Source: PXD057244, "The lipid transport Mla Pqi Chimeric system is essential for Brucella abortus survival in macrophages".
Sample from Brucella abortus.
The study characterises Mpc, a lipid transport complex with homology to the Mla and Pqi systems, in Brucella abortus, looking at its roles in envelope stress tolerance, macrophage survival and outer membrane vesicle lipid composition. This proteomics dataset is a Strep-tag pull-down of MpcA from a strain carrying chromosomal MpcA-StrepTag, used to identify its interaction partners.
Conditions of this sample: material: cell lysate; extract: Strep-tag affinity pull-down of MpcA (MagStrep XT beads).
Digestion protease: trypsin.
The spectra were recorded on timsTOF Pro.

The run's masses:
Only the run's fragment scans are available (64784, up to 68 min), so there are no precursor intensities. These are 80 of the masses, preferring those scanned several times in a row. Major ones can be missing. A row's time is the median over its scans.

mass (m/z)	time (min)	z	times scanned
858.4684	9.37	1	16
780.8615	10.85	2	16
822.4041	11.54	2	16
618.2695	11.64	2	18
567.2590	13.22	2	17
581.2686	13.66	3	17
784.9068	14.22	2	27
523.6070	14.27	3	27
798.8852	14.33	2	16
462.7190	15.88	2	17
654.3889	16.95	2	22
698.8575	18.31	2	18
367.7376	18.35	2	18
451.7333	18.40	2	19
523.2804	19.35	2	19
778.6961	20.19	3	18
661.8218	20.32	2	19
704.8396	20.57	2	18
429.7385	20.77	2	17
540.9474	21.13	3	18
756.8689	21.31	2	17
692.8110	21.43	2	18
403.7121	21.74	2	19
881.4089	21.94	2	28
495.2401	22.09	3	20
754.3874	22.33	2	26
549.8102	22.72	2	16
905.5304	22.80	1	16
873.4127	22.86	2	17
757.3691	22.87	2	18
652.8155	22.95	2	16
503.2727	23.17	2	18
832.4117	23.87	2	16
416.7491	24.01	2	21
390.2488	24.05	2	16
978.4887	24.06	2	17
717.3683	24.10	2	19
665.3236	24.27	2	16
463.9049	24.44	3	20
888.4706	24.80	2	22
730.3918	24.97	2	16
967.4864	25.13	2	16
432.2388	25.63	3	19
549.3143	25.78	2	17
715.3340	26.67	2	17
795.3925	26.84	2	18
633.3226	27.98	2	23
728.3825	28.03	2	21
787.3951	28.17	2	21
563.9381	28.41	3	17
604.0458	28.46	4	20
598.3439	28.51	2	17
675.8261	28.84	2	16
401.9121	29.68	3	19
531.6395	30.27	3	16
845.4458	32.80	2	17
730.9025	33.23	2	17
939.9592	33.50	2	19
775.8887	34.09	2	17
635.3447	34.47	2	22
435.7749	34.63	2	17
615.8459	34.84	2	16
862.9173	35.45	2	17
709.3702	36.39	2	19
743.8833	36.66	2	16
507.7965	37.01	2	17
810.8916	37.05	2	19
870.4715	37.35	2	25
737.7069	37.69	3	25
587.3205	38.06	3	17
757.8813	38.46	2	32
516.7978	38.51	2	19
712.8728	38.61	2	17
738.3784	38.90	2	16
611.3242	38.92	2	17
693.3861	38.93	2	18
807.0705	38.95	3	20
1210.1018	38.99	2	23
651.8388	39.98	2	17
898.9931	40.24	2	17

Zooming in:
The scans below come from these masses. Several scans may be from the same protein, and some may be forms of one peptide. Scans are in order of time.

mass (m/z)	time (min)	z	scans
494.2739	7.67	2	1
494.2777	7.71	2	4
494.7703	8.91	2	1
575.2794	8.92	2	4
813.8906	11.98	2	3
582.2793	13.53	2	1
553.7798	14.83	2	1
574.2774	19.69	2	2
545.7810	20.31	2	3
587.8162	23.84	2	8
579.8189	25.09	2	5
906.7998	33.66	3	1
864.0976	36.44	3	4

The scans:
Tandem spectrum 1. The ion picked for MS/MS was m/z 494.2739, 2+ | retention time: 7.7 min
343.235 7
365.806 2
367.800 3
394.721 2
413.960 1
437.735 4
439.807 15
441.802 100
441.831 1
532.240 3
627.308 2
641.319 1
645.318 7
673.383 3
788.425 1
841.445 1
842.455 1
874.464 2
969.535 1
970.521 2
Ions assigned: 343.235 (y3 +PVK), 673.383 (y6 +SKD), 874.464 (y8 +SN), 437.735 (y8 2+), 645.318 (b6), 841.445 (b8 +PV), 627.308 (b6-H2O), 842.455 (b8 13C)
Interpretation: LSNSKDPVK (confidence 0.90)
Protein: Organic solvent tolerance-like N-terminal domain-containing protein (BruAb1_0152, Q57FM0)

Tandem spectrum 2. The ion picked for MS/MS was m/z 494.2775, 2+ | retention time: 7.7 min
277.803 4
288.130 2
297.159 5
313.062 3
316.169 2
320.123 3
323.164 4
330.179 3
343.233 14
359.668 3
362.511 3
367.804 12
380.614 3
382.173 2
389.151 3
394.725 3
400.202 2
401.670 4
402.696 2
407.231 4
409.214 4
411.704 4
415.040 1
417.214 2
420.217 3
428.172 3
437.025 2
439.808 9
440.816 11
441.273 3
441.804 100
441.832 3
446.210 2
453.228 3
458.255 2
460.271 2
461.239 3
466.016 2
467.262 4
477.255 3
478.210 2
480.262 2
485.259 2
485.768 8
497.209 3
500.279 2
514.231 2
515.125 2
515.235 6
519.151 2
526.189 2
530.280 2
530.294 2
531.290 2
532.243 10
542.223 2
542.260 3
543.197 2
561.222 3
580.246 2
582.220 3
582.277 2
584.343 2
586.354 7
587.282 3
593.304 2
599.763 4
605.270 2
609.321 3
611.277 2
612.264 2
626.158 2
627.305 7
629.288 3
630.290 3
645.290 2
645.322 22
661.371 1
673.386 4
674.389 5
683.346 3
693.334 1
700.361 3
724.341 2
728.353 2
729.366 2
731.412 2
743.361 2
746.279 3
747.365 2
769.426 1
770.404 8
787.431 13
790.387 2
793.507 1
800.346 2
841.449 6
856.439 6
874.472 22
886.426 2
The same precursor as scan 1 and at about the same time. Shared peaks include scan 1's b6, b8, y3, y6 and y8.
Ions assigned: 343.233 (y3 +PVK), 458.255 (y4 +D), 586.354 (y5 +K), 673.386 (y6 +S), 787.431 (y7 +N), 874.472 (y8 +S), 530.294 (b5), 645.322 (b6 +D), 323.164 (b6 2+), 841.449 (b8 +PV), 769.426 (y7-H2O), 770.404 (y7-NH3), 856.439 (y8-H2O), 297.159 (b3-H2O), 627.305 (b6-H2O), 485.768 (precursor-NH3 2+), 330.179 (internal NSK)
Interpretation: LSNSKDPVK (confidence 0.99)
Protein: Organic solvent tolerance-like N-terminal domain-containing protein (BruAb1_0152, Q57FM0)

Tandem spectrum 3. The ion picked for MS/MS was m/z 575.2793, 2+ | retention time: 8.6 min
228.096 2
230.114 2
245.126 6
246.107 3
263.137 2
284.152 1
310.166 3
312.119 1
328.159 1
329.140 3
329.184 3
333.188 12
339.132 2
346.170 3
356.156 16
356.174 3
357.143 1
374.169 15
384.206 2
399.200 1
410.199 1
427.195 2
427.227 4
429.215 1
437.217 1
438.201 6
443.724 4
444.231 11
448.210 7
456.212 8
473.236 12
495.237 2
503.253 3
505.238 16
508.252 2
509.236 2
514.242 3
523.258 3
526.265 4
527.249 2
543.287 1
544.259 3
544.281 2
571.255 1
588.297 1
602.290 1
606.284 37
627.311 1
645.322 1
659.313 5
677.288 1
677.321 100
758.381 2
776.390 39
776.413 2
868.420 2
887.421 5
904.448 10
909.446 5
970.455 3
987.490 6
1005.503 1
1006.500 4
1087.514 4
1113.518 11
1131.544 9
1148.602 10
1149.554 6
Ions assigned: 333.188 (y3 +TGR), 448.210 (y4 +D), 505.238 (y5 +G), 606.284 (y6 +T), 677.321 (y7 +A), 776.390 (y8 +V), 904.448 (y9 +Q), 1005.503 (y10 +T), 503.253 (y10 2+), 246.107 (b3 +SGT), 374.169 (b4 +Q), 473.236 (b5 +V), 544.281 (b6 +A), 645.322 (b7 +T), 659.313 (y7-H2O), 758.381 (y8-H2O), 887.421 (y9-NH3), 443.724 (y9-H2O 2+), 987.490 (y10-H2O), 228.096 (b3-H2O), 356.156 (b4-H2O), 357.143 (b4-NH3), 456.212 (b5-NH3), 526.265 (b6-H2O), 527.249 (b6-NH3), 627.311 (b7-H2O), 346.170 (a4), 1149.554 (precursor), 230.114 (internal TQ), 329.184 (internal TQV)
Interpretation: SGTQVATGDTGR (confidence 0.99)
Protein: Organic solvent tolerance-like N-terminal domain-containing protein (BruAb1_0152, Q57FM0)

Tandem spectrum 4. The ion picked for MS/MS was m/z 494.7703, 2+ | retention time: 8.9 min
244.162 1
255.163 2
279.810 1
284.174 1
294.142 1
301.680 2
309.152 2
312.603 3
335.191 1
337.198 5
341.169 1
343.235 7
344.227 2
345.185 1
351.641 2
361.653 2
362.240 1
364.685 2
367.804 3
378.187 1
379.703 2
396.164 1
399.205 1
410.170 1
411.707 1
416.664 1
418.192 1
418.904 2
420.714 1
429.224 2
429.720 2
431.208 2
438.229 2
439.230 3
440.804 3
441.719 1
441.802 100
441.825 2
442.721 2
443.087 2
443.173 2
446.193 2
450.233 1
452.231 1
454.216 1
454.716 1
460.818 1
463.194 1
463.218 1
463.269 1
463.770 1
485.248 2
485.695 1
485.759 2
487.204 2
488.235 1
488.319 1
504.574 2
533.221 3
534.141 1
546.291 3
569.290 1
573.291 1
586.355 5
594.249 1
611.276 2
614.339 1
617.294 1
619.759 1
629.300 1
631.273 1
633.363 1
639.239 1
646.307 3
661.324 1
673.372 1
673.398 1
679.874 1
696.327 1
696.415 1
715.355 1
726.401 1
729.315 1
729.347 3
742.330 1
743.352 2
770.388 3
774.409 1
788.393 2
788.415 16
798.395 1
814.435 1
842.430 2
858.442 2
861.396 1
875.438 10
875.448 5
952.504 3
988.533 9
Relative to scan 2, the neutral mass is about 0.99 Da heavier. The peaks in common include scan 2's y3, y5 and y6. Moved by the same mass: that scan's b6 to 646.307, b8 to 842.430, y7 to 788.415, y8 to 875.448.
Ions assigned: 343.235 (y3 +PVK), 586.355 (y5 +KD), 673.398 (y6 +S), 337.198 (y6 2+), 788.415 (y7 +N(deam)), 875.448 (y8 +S), 438.229 (y8 2+), 646.307 (b6), 743.352 (b7 +P), 842.430 (b8 +V), 429.224 (y8-H2O 2+), 429.720 (y8-NH3 2+), 814.435 (a8), 485.759 (precursor-H2O 2+), 988.533 (precursor)
Interpretation: LSN(deam)SKDPVK (confidence 0.99)
Protein: Organic solvent tolerance-like N-terminal domain-containing protein (BruAb1_0152, Q57FM0)

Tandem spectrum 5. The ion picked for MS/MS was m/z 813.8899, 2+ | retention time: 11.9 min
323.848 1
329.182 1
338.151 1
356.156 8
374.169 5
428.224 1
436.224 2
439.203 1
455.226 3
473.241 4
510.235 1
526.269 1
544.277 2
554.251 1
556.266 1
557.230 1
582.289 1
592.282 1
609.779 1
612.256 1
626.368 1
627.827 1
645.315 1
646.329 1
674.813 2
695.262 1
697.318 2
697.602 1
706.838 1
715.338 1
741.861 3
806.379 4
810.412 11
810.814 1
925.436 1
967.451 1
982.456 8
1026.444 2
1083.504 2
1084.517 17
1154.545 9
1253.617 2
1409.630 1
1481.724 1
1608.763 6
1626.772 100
Relative to scan 3, the neutral mass is about 477.22 Da heavier. Recurring here: scan 3's b4, b5, b6 and b7. Shifted by that mass: that scan's y3 to 810.412 (y7 here), y4 to 925.436 (y8 here), y5 to 982.456 (y9 here), y6 to 1083.504 (y10 here), y7 to 1154.545 (y11 here).
Ions assigned: 810.412 (y7), 925.436 (y8 +D), 982.456 (y9 +G), 1083.504 (y10 +T), 1154.545 (y11 +A), 1253.617 (y12 +V), 741.861 (y14 2+ +TQ), 374.169 (b4), 473.241 (b5 +V), 544.277 (b6 +A), 645.315 (b7 +T), 1409.630 (b14), 356.156 (b4-H2O), 455.226 (b5-H2O), 526.269 (b6-H2O), 1626.772 (precursor), 329.182 (internal TQV)
Interpretation: SGTQVATGDTGRYDAK (confidence 0.99)
Protein: Organic solvent tolerance-like N-terminal domain-containing protein (BruAb1_0152, Q57FM0)

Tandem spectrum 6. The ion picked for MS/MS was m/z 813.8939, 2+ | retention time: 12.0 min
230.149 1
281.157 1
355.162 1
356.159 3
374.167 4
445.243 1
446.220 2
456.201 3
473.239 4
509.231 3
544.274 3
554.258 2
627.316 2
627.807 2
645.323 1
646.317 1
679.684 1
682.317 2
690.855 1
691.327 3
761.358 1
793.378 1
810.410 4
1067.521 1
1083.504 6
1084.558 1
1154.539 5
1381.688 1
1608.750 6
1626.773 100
The same precursor as scan 5 and at about the same time. Shared peaks include scan 5's b4, b5, b6, b7, y7, y10 and y11.
Ions assigned: 810.410 (y7), 1083.504 (y10 +TGD), 1154.539 (y11 +A), 627.316 (y12 2+ +V), 1381.688 (y13 +Q), 691.327 (y13 2+), 374.167 (b4), 473.239 (b5 +V), 544.274 (b6 +A), 645.323 (b7 +T), 793.378 (y7-NH3), 761.358 (y15-H2O 2+), 356.159 (b4-H2O), 456.201 (b5-NH3), 445.243 (a5), 1626.773 (precursor)
Interpretation: SGTQVATGDTGRYDAK (confidence 0.90)
Protein: Organic solvent tolerance-like N-terminal domain-containing protein (BruAb1_0152, Q57FM0)

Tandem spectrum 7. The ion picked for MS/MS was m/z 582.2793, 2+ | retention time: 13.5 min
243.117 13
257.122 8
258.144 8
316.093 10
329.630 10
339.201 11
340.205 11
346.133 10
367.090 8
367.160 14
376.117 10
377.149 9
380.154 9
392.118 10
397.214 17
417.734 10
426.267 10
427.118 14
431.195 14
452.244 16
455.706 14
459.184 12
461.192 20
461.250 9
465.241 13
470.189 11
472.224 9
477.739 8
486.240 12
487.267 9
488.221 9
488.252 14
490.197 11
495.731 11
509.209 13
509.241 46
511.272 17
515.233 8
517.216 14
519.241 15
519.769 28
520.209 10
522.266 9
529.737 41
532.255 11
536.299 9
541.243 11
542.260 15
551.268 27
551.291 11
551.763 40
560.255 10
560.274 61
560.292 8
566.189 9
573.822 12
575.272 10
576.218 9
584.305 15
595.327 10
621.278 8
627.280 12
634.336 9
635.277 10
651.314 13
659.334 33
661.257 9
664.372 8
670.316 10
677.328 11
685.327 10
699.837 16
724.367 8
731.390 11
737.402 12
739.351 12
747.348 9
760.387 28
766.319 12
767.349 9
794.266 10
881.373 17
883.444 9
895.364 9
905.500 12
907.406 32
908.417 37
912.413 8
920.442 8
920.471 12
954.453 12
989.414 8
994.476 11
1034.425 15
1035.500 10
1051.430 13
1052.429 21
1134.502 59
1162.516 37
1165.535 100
Ions assigned: 397.214 (y3 +YSK), 560.274 (y4 +Y), 659.334 (y5 +V), 760.387 (y6 +T), 907.406 (y7 +M(ox)), 1035.500 (y8 +Q), 257.122 (b3 +AGQ), 767.349 (b7), 542.260 (y4-H2O), 509.241 (y8-H2O 2+), 739.351 (a7)
Interpretation: AGQM(ox)TVYYSK (confidence 0.90)
Protein: Organic solvent tolerance-like N-terminal domain-containing protein (BruAb1_0152, Q57FM0)

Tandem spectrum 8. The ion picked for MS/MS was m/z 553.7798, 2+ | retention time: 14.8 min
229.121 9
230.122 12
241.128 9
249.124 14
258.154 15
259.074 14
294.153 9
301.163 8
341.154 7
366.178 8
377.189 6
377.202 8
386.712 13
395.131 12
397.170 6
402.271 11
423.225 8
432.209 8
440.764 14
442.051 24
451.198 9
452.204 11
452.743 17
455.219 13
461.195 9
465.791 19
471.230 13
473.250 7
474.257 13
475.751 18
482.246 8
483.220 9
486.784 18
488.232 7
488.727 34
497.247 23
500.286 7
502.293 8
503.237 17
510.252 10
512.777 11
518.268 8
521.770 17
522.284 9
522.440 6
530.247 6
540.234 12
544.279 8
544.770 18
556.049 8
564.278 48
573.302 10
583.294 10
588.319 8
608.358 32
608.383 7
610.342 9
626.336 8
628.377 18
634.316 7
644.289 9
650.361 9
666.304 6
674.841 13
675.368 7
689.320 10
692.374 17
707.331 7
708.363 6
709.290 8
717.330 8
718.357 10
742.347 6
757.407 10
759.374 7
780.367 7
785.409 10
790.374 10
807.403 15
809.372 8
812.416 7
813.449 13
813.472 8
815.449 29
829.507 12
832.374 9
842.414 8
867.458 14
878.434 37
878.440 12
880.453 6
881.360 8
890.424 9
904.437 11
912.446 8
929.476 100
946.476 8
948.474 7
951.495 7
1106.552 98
Ions assigned: 451.198 (y3 +EM(ox)R), 564.278 (y4 +L), 692.374 (y5 +K), 807.403 (y6 +D), 878.440 (y7 +A), 497.247 (y8 2+ +D), 229.121 (b2 +ID), 785.409 (b7), 258.154 (y2-CH4SO), 500.286 (y4-CH4SO), 628.377 (y5-CH4SO), 790.374 (y6-NH3), 488.232 (y8-H2O 2+), 488.727 (y8-NH3 2+), 397.170 (b4-H2O), 757.407 (a7), 544.770 (precursor-H2O 2+), 1106.552 (precursor)
Interpretation: IDADKLEM(ox)R (confidence 0.99)
Protein: Organic solvent tolerance-like N-terminal domain-containing protein (BruAb1_0152, Q57FM0)

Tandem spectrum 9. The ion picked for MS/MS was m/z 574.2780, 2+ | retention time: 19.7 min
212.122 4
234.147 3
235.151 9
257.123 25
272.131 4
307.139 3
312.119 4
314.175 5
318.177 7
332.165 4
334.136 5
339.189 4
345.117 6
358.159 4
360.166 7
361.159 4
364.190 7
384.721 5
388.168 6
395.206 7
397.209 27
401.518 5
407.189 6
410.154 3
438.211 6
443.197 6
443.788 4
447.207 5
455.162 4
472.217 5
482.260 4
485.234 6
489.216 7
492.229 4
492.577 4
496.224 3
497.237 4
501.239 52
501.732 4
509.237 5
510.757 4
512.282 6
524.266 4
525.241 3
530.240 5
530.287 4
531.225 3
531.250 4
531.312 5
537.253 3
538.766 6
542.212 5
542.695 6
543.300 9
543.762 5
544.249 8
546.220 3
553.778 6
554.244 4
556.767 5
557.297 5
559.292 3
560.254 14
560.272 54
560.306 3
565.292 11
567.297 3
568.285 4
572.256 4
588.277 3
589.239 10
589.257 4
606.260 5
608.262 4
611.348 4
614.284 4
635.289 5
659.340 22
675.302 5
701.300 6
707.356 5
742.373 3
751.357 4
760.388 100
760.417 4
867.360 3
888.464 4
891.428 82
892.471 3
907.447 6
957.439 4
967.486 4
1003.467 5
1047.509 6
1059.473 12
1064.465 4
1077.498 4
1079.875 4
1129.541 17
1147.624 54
Against scan 7, this peptide measures about 16.00 Da lighter. The peaks in common include scan 7's b3, y3, y4, y5 and y6. Moved by the same mass: scan 7's b7 to 751.357.
Ions assigned: 234.147 (y2 +SK), 397.209 (y3 +Y), 560.272 (y4 +Y), 659.340 (y5 +V), 760.388 (y6 +T), 891.428 (y7 +M), 538.766 (y9 2+ +GQ), 257.123 (b3 +AGQ), 388.168 (b4 +M), 489.216 (b5 +T), 588.277 (b6 +V), 751.357 (b7 +Y), 742.373 (y6-H2O), 501.239 (y8-H2O 2+), 501.732 (y8-NH3 2+), 1059.473 (y9-NH3), 530.240 (y9-NH3 2+), 332.165 (internal MTV), 364.190 (internal TVY)
Interpretation: AGQMTVYYSK (confidence 0.99)
Protein: Organic solvent tolerance-like N-terminal domain-containing protein (BruAb1_0152, Q57FM0)

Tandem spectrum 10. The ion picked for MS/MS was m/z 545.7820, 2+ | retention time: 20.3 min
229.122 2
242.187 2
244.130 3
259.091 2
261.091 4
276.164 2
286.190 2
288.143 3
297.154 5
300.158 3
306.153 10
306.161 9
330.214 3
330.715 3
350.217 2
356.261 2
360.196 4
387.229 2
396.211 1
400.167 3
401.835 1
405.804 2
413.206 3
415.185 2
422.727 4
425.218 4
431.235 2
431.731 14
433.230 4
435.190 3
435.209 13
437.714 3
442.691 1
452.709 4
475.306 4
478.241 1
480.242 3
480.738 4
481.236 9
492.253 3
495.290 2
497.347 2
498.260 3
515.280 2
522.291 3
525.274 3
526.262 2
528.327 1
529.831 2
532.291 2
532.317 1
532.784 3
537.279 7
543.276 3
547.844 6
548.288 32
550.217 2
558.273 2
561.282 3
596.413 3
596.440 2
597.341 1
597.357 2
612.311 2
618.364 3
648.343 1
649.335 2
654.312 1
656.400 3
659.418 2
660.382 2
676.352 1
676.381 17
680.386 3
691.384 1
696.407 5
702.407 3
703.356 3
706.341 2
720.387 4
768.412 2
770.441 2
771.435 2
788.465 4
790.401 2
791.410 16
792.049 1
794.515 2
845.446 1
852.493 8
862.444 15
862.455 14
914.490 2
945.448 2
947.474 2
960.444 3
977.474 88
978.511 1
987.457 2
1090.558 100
Against scan 8, this peptide measures about 16.00 Da lighter. Shared peaks include that scan's b2. Shifted by that mass: that scan's y3 to 435.209, y4 to 548.288, y5 to 676.381, y6 to 791.410, y7 to 862.444.
Ions assigned: 306.161 (y2 +MR), 435.209 (y3 +E), 548.288 (y4 +L), 676.381 (y5 +K), 791.410 (y6 +D), 396.211 (y6 2+), 862.444 (y7 +A), 431.731 (y7 2+), 977.474 (y8 +D), 229.122 (b2 +ID), 300.158 (b3 +A), 415.185 (b4 +D), 543.276 (b5 +K), 422.727 (y7-H2O 2+), 960.444 (y8-NH3), 480.242 (y8-H2O 2+), 525.274 (b5-H2O), 537.279 (precursor-NH3 2+), 242.187 (internal KL), 244.130 (internal DK), 261.091 (internal EM)
Interpretation: IDADKLEMR (confidence 0.99)
Protein: Organic solvent tolerance-like N-terminal domain-containing protein (BruAb1_0152, Q57FM0)
Apparently also in the isolation window: VHGSPLGAEEIAATRK, 3+, precursor 545.97. Ions: 478.241 (b5), 659.418 (y6), 788.465 (y7), 1090.558 (b11)

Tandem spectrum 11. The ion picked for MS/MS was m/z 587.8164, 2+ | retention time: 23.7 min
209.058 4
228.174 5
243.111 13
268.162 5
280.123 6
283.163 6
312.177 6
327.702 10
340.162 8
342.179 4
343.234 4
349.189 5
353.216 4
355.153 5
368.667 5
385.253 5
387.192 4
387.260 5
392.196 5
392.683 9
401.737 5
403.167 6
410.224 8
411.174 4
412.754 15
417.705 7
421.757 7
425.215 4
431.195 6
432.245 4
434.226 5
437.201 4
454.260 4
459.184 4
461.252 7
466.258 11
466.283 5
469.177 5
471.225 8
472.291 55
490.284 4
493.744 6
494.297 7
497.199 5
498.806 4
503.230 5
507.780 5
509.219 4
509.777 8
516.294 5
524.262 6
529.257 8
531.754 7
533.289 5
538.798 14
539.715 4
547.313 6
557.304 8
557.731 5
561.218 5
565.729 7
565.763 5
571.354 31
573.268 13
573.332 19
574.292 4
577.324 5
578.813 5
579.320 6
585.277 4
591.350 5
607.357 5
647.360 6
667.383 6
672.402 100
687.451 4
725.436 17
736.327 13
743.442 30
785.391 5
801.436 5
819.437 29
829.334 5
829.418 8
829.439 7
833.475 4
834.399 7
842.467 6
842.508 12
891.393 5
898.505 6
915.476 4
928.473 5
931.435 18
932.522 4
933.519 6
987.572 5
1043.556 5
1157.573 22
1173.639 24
Ions assigned: 573.332 (y5), 672.402 (y6 +V), 819.437 (y7 +M(ox)), 410.224 (y7 2+), 932.522 (y8 +I), 243.111 (b2 +NQ), 503.230 (b4 +IM(ox)), 1043.556 (y9-NH3), 585.277 (b5-NH3), 578.813 (precursor-H2O 2+), 579.320 (precursor-H2O 2+ 13C)
Interpretation: NQIM(ox)VLQGQK (confidence 0.90)
Protein: Organic solvent tolerance-like N-terminal domain-containing protein (BruAb1_0152, Q57FM0)

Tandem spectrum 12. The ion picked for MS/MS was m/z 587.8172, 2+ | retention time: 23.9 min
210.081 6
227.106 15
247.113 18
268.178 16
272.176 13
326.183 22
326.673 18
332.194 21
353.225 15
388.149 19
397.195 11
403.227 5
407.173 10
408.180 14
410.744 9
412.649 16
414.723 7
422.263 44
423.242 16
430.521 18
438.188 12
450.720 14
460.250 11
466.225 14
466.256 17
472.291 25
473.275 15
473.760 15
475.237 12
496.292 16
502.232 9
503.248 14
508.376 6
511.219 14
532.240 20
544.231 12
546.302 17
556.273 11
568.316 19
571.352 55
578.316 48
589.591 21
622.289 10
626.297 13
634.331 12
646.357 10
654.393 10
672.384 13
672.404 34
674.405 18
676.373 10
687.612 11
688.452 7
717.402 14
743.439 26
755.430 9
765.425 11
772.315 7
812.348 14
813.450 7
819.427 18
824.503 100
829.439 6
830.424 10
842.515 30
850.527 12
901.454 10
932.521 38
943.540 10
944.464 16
The same precursor as scan 11 and at about the same time. Recurring here: that scan's y6, y7 and y8.
Ions assigned: 332.194 (y3 +GQK), 460.250 (y4 +Q), 672.404 (y6 +VL), 819.427 (y7 +M(ox)), 932.521 (y8 +I)
Interpretation: NQIM(ox)VLQGQK (confidence 0.90)
Protein: Organic solvent tolerance-like N-terminal domain-containing protein (BruAb1_0152, Q57FM0)

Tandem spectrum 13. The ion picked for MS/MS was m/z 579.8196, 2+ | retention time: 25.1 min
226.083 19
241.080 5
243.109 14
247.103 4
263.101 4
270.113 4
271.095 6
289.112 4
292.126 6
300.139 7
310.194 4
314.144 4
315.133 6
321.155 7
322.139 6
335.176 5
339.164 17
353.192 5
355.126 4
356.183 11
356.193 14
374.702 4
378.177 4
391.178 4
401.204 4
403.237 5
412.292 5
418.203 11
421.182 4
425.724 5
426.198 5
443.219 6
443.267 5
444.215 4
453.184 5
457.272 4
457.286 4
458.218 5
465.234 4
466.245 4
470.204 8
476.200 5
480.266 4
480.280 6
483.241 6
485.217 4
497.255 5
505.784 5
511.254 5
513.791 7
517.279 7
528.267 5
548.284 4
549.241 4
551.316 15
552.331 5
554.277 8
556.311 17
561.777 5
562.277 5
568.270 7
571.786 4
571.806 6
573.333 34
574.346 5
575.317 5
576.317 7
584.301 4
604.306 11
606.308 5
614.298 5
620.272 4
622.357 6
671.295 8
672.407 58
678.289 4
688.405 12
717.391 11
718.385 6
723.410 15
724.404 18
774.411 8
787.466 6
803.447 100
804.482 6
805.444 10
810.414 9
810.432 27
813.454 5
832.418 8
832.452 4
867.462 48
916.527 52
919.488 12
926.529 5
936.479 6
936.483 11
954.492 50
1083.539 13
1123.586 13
Against scan 11, this peptide measures about 15.99 Da lighter. Shared peaks include scan 11's b2, y5 and y6. Moved by the same mass: that scan's y7 to 803.447, y8 to 916.527.
Ions assigned: 573.333 (y5), 672.407 (y6 +V), 803.447 (y7 +M), 916.527 (y8 +I), 243.109 (b2 +NQ), 356.193 (b3 +I), 443.219 (y4-NH3), 556.311 (y5-NH3), 226.083 (b2-NH3), 339.164 (b3-NH3), 470.204 (b4-NH3), 810.414 (b7-NH3), 314.144 (internal QGQ), 457.286 (internal IMVL)
Interpretation: NQIMVLQGQK (confidence 0.90)
Protein: Organic solvent tolerance-like N-terminal domain-containing protein (BruAb1_0152, Q57FM0)
Apparently also in the isolation window: GFSGSTAAYGLK, 2+, precursor 579.79. Ions: 480.280 (y4), 551.316 (y5), 622.357 (y6), 810.432 (y8), 867.462 (y9), 954.492 (y10)

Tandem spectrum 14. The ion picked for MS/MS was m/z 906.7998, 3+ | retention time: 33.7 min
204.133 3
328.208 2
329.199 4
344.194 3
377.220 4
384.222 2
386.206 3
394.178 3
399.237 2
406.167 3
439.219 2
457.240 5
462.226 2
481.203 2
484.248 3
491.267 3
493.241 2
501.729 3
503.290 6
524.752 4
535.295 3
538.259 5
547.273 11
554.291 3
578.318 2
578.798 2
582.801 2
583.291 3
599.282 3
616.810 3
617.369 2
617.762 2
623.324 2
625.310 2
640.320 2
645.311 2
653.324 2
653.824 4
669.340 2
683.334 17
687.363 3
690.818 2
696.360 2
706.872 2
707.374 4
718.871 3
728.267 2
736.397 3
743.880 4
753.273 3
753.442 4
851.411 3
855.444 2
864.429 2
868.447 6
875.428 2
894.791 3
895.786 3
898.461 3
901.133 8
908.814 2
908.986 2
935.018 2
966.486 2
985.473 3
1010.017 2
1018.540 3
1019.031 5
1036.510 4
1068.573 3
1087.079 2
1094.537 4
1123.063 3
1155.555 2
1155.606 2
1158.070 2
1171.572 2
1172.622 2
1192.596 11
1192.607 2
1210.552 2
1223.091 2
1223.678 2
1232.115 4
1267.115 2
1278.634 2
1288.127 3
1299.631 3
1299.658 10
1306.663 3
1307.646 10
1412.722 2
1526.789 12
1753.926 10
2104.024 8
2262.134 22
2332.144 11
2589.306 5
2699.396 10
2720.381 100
Ions assigned: 204.133 (y2 +GK), 503.290 (y5 +DIA), 377.220 (y7 2+ +HI), 868.447 (y8 +D), 491.267 (y9 2+ +I), 1068.573 (y10 +S), 1155.606 (y11 +S), 1299.658 (y13 +GS), 1412.722 (y14 +I), 706.872 (y14 2+), 1526.789 (y16 +GG), 1753.926 (y19 +AGV), 1018.540 (y22 2+ +PAN), 2262.134 (y24 +PE), 1267.115 (y27 2+ +AEA), 386.206 (b4), 457.240 (b5 +A), 554.291 (b6 +P), 683.334 (b7 +E), 851.411 (b9 +PA), 1036.510 (b11 +NA), 547.273 (b12 2+ +G), 1192.596 (b13 +V), 625.310 (b14 2+ +G), 1306.663 (b15 +G), 653.824 (b15 2+), 736.397 (y7-NH3), 1010.017 (y22-NH3 2+), 1123.063 (y24-NH3 2+), 1158.070 (y25-H2O 2+), 1223.091 (y26-NH3 2+), 538.259 (b12-H2O 2+), 616.810 (b14-NH3 2+), 645.311 (b15-NH3 2+), 901.133 (precursor-NH3 3+), 481.203 (internal DHID)
Interpretation: KGAEAPEPANAGVGGIGSSSIDHIDIAGK (confidence 0.99)
Protein: Organic solvent tolerance-like N-terminal domain-containing protein (BruAb1_0152, Q57FM0)

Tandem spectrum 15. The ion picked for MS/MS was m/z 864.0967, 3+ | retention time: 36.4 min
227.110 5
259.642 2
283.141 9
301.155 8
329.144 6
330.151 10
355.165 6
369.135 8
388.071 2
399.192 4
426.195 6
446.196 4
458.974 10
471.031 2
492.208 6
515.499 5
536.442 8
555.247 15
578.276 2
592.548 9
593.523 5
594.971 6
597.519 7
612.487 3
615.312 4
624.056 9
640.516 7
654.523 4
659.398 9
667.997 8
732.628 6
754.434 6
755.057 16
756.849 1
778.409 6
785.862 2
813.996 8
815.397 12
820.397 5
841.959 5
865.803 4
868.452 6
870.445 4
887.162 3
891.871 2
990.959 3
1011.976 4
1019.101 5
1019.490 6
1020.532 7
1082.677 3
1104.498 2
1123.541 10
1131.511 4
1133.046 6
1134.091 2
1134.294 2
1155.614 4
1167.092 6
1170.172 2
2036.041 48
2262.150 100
Relative to scan 14, the neutral mass is about 128.11 Da lighter. Shared peaks include that scan's y8, y11 and y24.
Ions assigned: 868.452 (y8), 1155.614 (y11 +SSI), 2036.041 (y22), 2262.150 (y24 +PE), 1167.092 (y25 2+ +A), 329.144 (b4), 426.195 (b5 +P), 555.247 (b6 +E), 1104.498 (b13-NH3), 283.141 (internal PAN)
Interpretation: GAEAPEPANAGVGGIGSSSIDHIDIAGK (confidence 0.60)
Protein: Organic solvent tolerance-like N-terminal domain-containing protein (BruAb1_0152, Q57FM0), if the peptide is right

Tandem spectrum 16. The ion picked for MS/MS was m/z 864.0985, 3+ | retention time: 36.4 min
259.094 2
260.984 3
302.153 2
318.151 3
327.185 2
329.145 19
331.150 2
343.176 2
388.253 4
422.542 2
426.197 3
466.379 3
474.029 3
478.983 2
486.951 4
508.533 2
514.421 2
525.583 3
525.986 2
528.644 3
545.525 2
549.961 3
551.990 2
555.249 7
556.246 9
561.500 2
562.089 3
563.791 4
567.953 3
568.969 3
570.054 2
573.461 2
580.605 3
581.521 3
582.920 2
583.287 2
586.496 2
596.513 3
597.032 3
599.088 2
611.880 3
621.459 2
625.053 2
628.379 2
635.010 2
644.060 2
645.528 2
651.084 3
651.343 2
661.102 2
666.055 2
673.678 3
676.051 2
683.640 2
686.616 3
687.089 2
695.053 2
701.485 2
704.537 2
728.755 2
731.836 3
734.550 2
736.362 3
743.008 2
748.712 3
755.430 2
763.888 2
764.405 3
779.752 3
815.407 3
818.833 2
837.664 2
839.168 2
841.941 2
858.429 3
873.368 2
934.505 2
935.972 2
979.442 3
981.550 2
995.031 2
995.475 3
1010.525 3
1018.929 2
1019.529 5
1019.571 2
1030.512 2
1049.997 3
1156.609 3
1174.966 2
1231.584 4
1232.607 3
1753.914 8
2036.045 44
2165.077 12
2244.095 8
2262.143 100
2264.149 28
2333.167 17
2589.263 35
Relative to scan 14, this peptide measures about 128.10 Da lighter. Recurring here: scan 14's y19 and y24. Shifted by that mass: that scan's b5 to 329.145 (b4 here), b6 to 426.197 (b5 here).
Ions assigned: 388.253 (y4), 981.550 (y9), 763.888 (y16 2+), 841.941 (y18 2+ +GV), 1753.914 (y19 +A), 2036.045 (y22 +PAN), 2165.077 (y23 +E), 2262.143 (y24 +P), 2333.167 (y25 +A), 329.145 (b4), 426.197 (b5 +P), 555.249 (b6 +E), 2244.095 (y24-H2O), 979.442 (b22-NH3 2+), 858.429 (precursor-NH3 3+)
Interpretation: GAEAPEPANAGVGGIGSSSIDHIDIAGK (confidence 0.90)
Protein: Organic solvent tolerance-like N-terminal domain-containing protein (BruAb1_0152, Q57FM0)

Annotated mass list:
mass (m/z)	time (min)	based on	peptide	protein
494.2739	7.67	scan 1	LSNSKDPVK	Organic solvent tolerance-like N-terminal domain-containing protein (Q57FM0)
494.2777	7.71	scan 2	LSNSKDPVK	Organic solvent tolerance-like N-terminal domain-containing protein (Q57FM0)
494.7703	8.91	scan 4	LSN(deam)SKDPVK	Organic solvent tolerance-like N-terminal domain-containing protein (Q57FM0)
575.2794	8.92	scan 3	SGTQVATGDTGR	Organic solvent tolerance-like N-terminal domain-containing protein (Q57FM0)
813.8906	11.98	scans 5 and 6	SGTQVATGDTGRYDAK	Organic solvent tolerance-like N-terminal domain-containing protein (Q57FM0)
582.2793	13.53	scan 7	AGQM(ox)TVYYSK	Organic solvent tolerance-like N-terminal domain-containing protein (Q57FM0)
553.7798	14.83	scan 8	IDADKLEM(ox)R	Organic solvent tolerance-like N-terminal domain-containing protein (Q57FM0)
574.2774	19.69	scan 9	AGQMTVYYSK	Organic solvent tolerance-like N-terminal domain-containing protein (Q57FM0)
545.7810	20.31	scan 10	IDADKLEMR	Organic solvent tolerance-like N-terminal domain-containing protein (Q57FM0)
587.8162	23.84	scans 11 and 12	NQIM(ox)VLQGQK	Organic solvent tolerance-like N-terminal domain-containing protein (Q57FM0)
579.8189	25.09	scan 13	NQIMVLQGQK	Organic solvent tolerance-like N-terminal domain-containing protein (Q57FM0)
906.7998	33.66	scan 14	KGAEAPEPANAGVGGIGSSSIDHIDIAGK	Organic solvent tolerance-like N-terminal domain-containing protein (Q57FM0)
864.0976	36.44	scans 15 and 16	GAEAPEPANAGVGGIGSSSIDHIDIAGK	Organic solvent tolerance-like N-terminal domain-containing protein (Q57FM0)

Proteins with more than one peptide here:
- Scans 1, 2, 3, 4, 5, 6, 7, 8, 9, 10, 11, 12, 13, 14 and 16: 8 peptides of Organic solvent tolerance-like N-terminal domain-containing protein (BruAb1_0152, Q57FM0). These scans cover residues 38-55, 78-87, 90-118 and 123-148 of its 204 residues. Scan 15 may belong here too.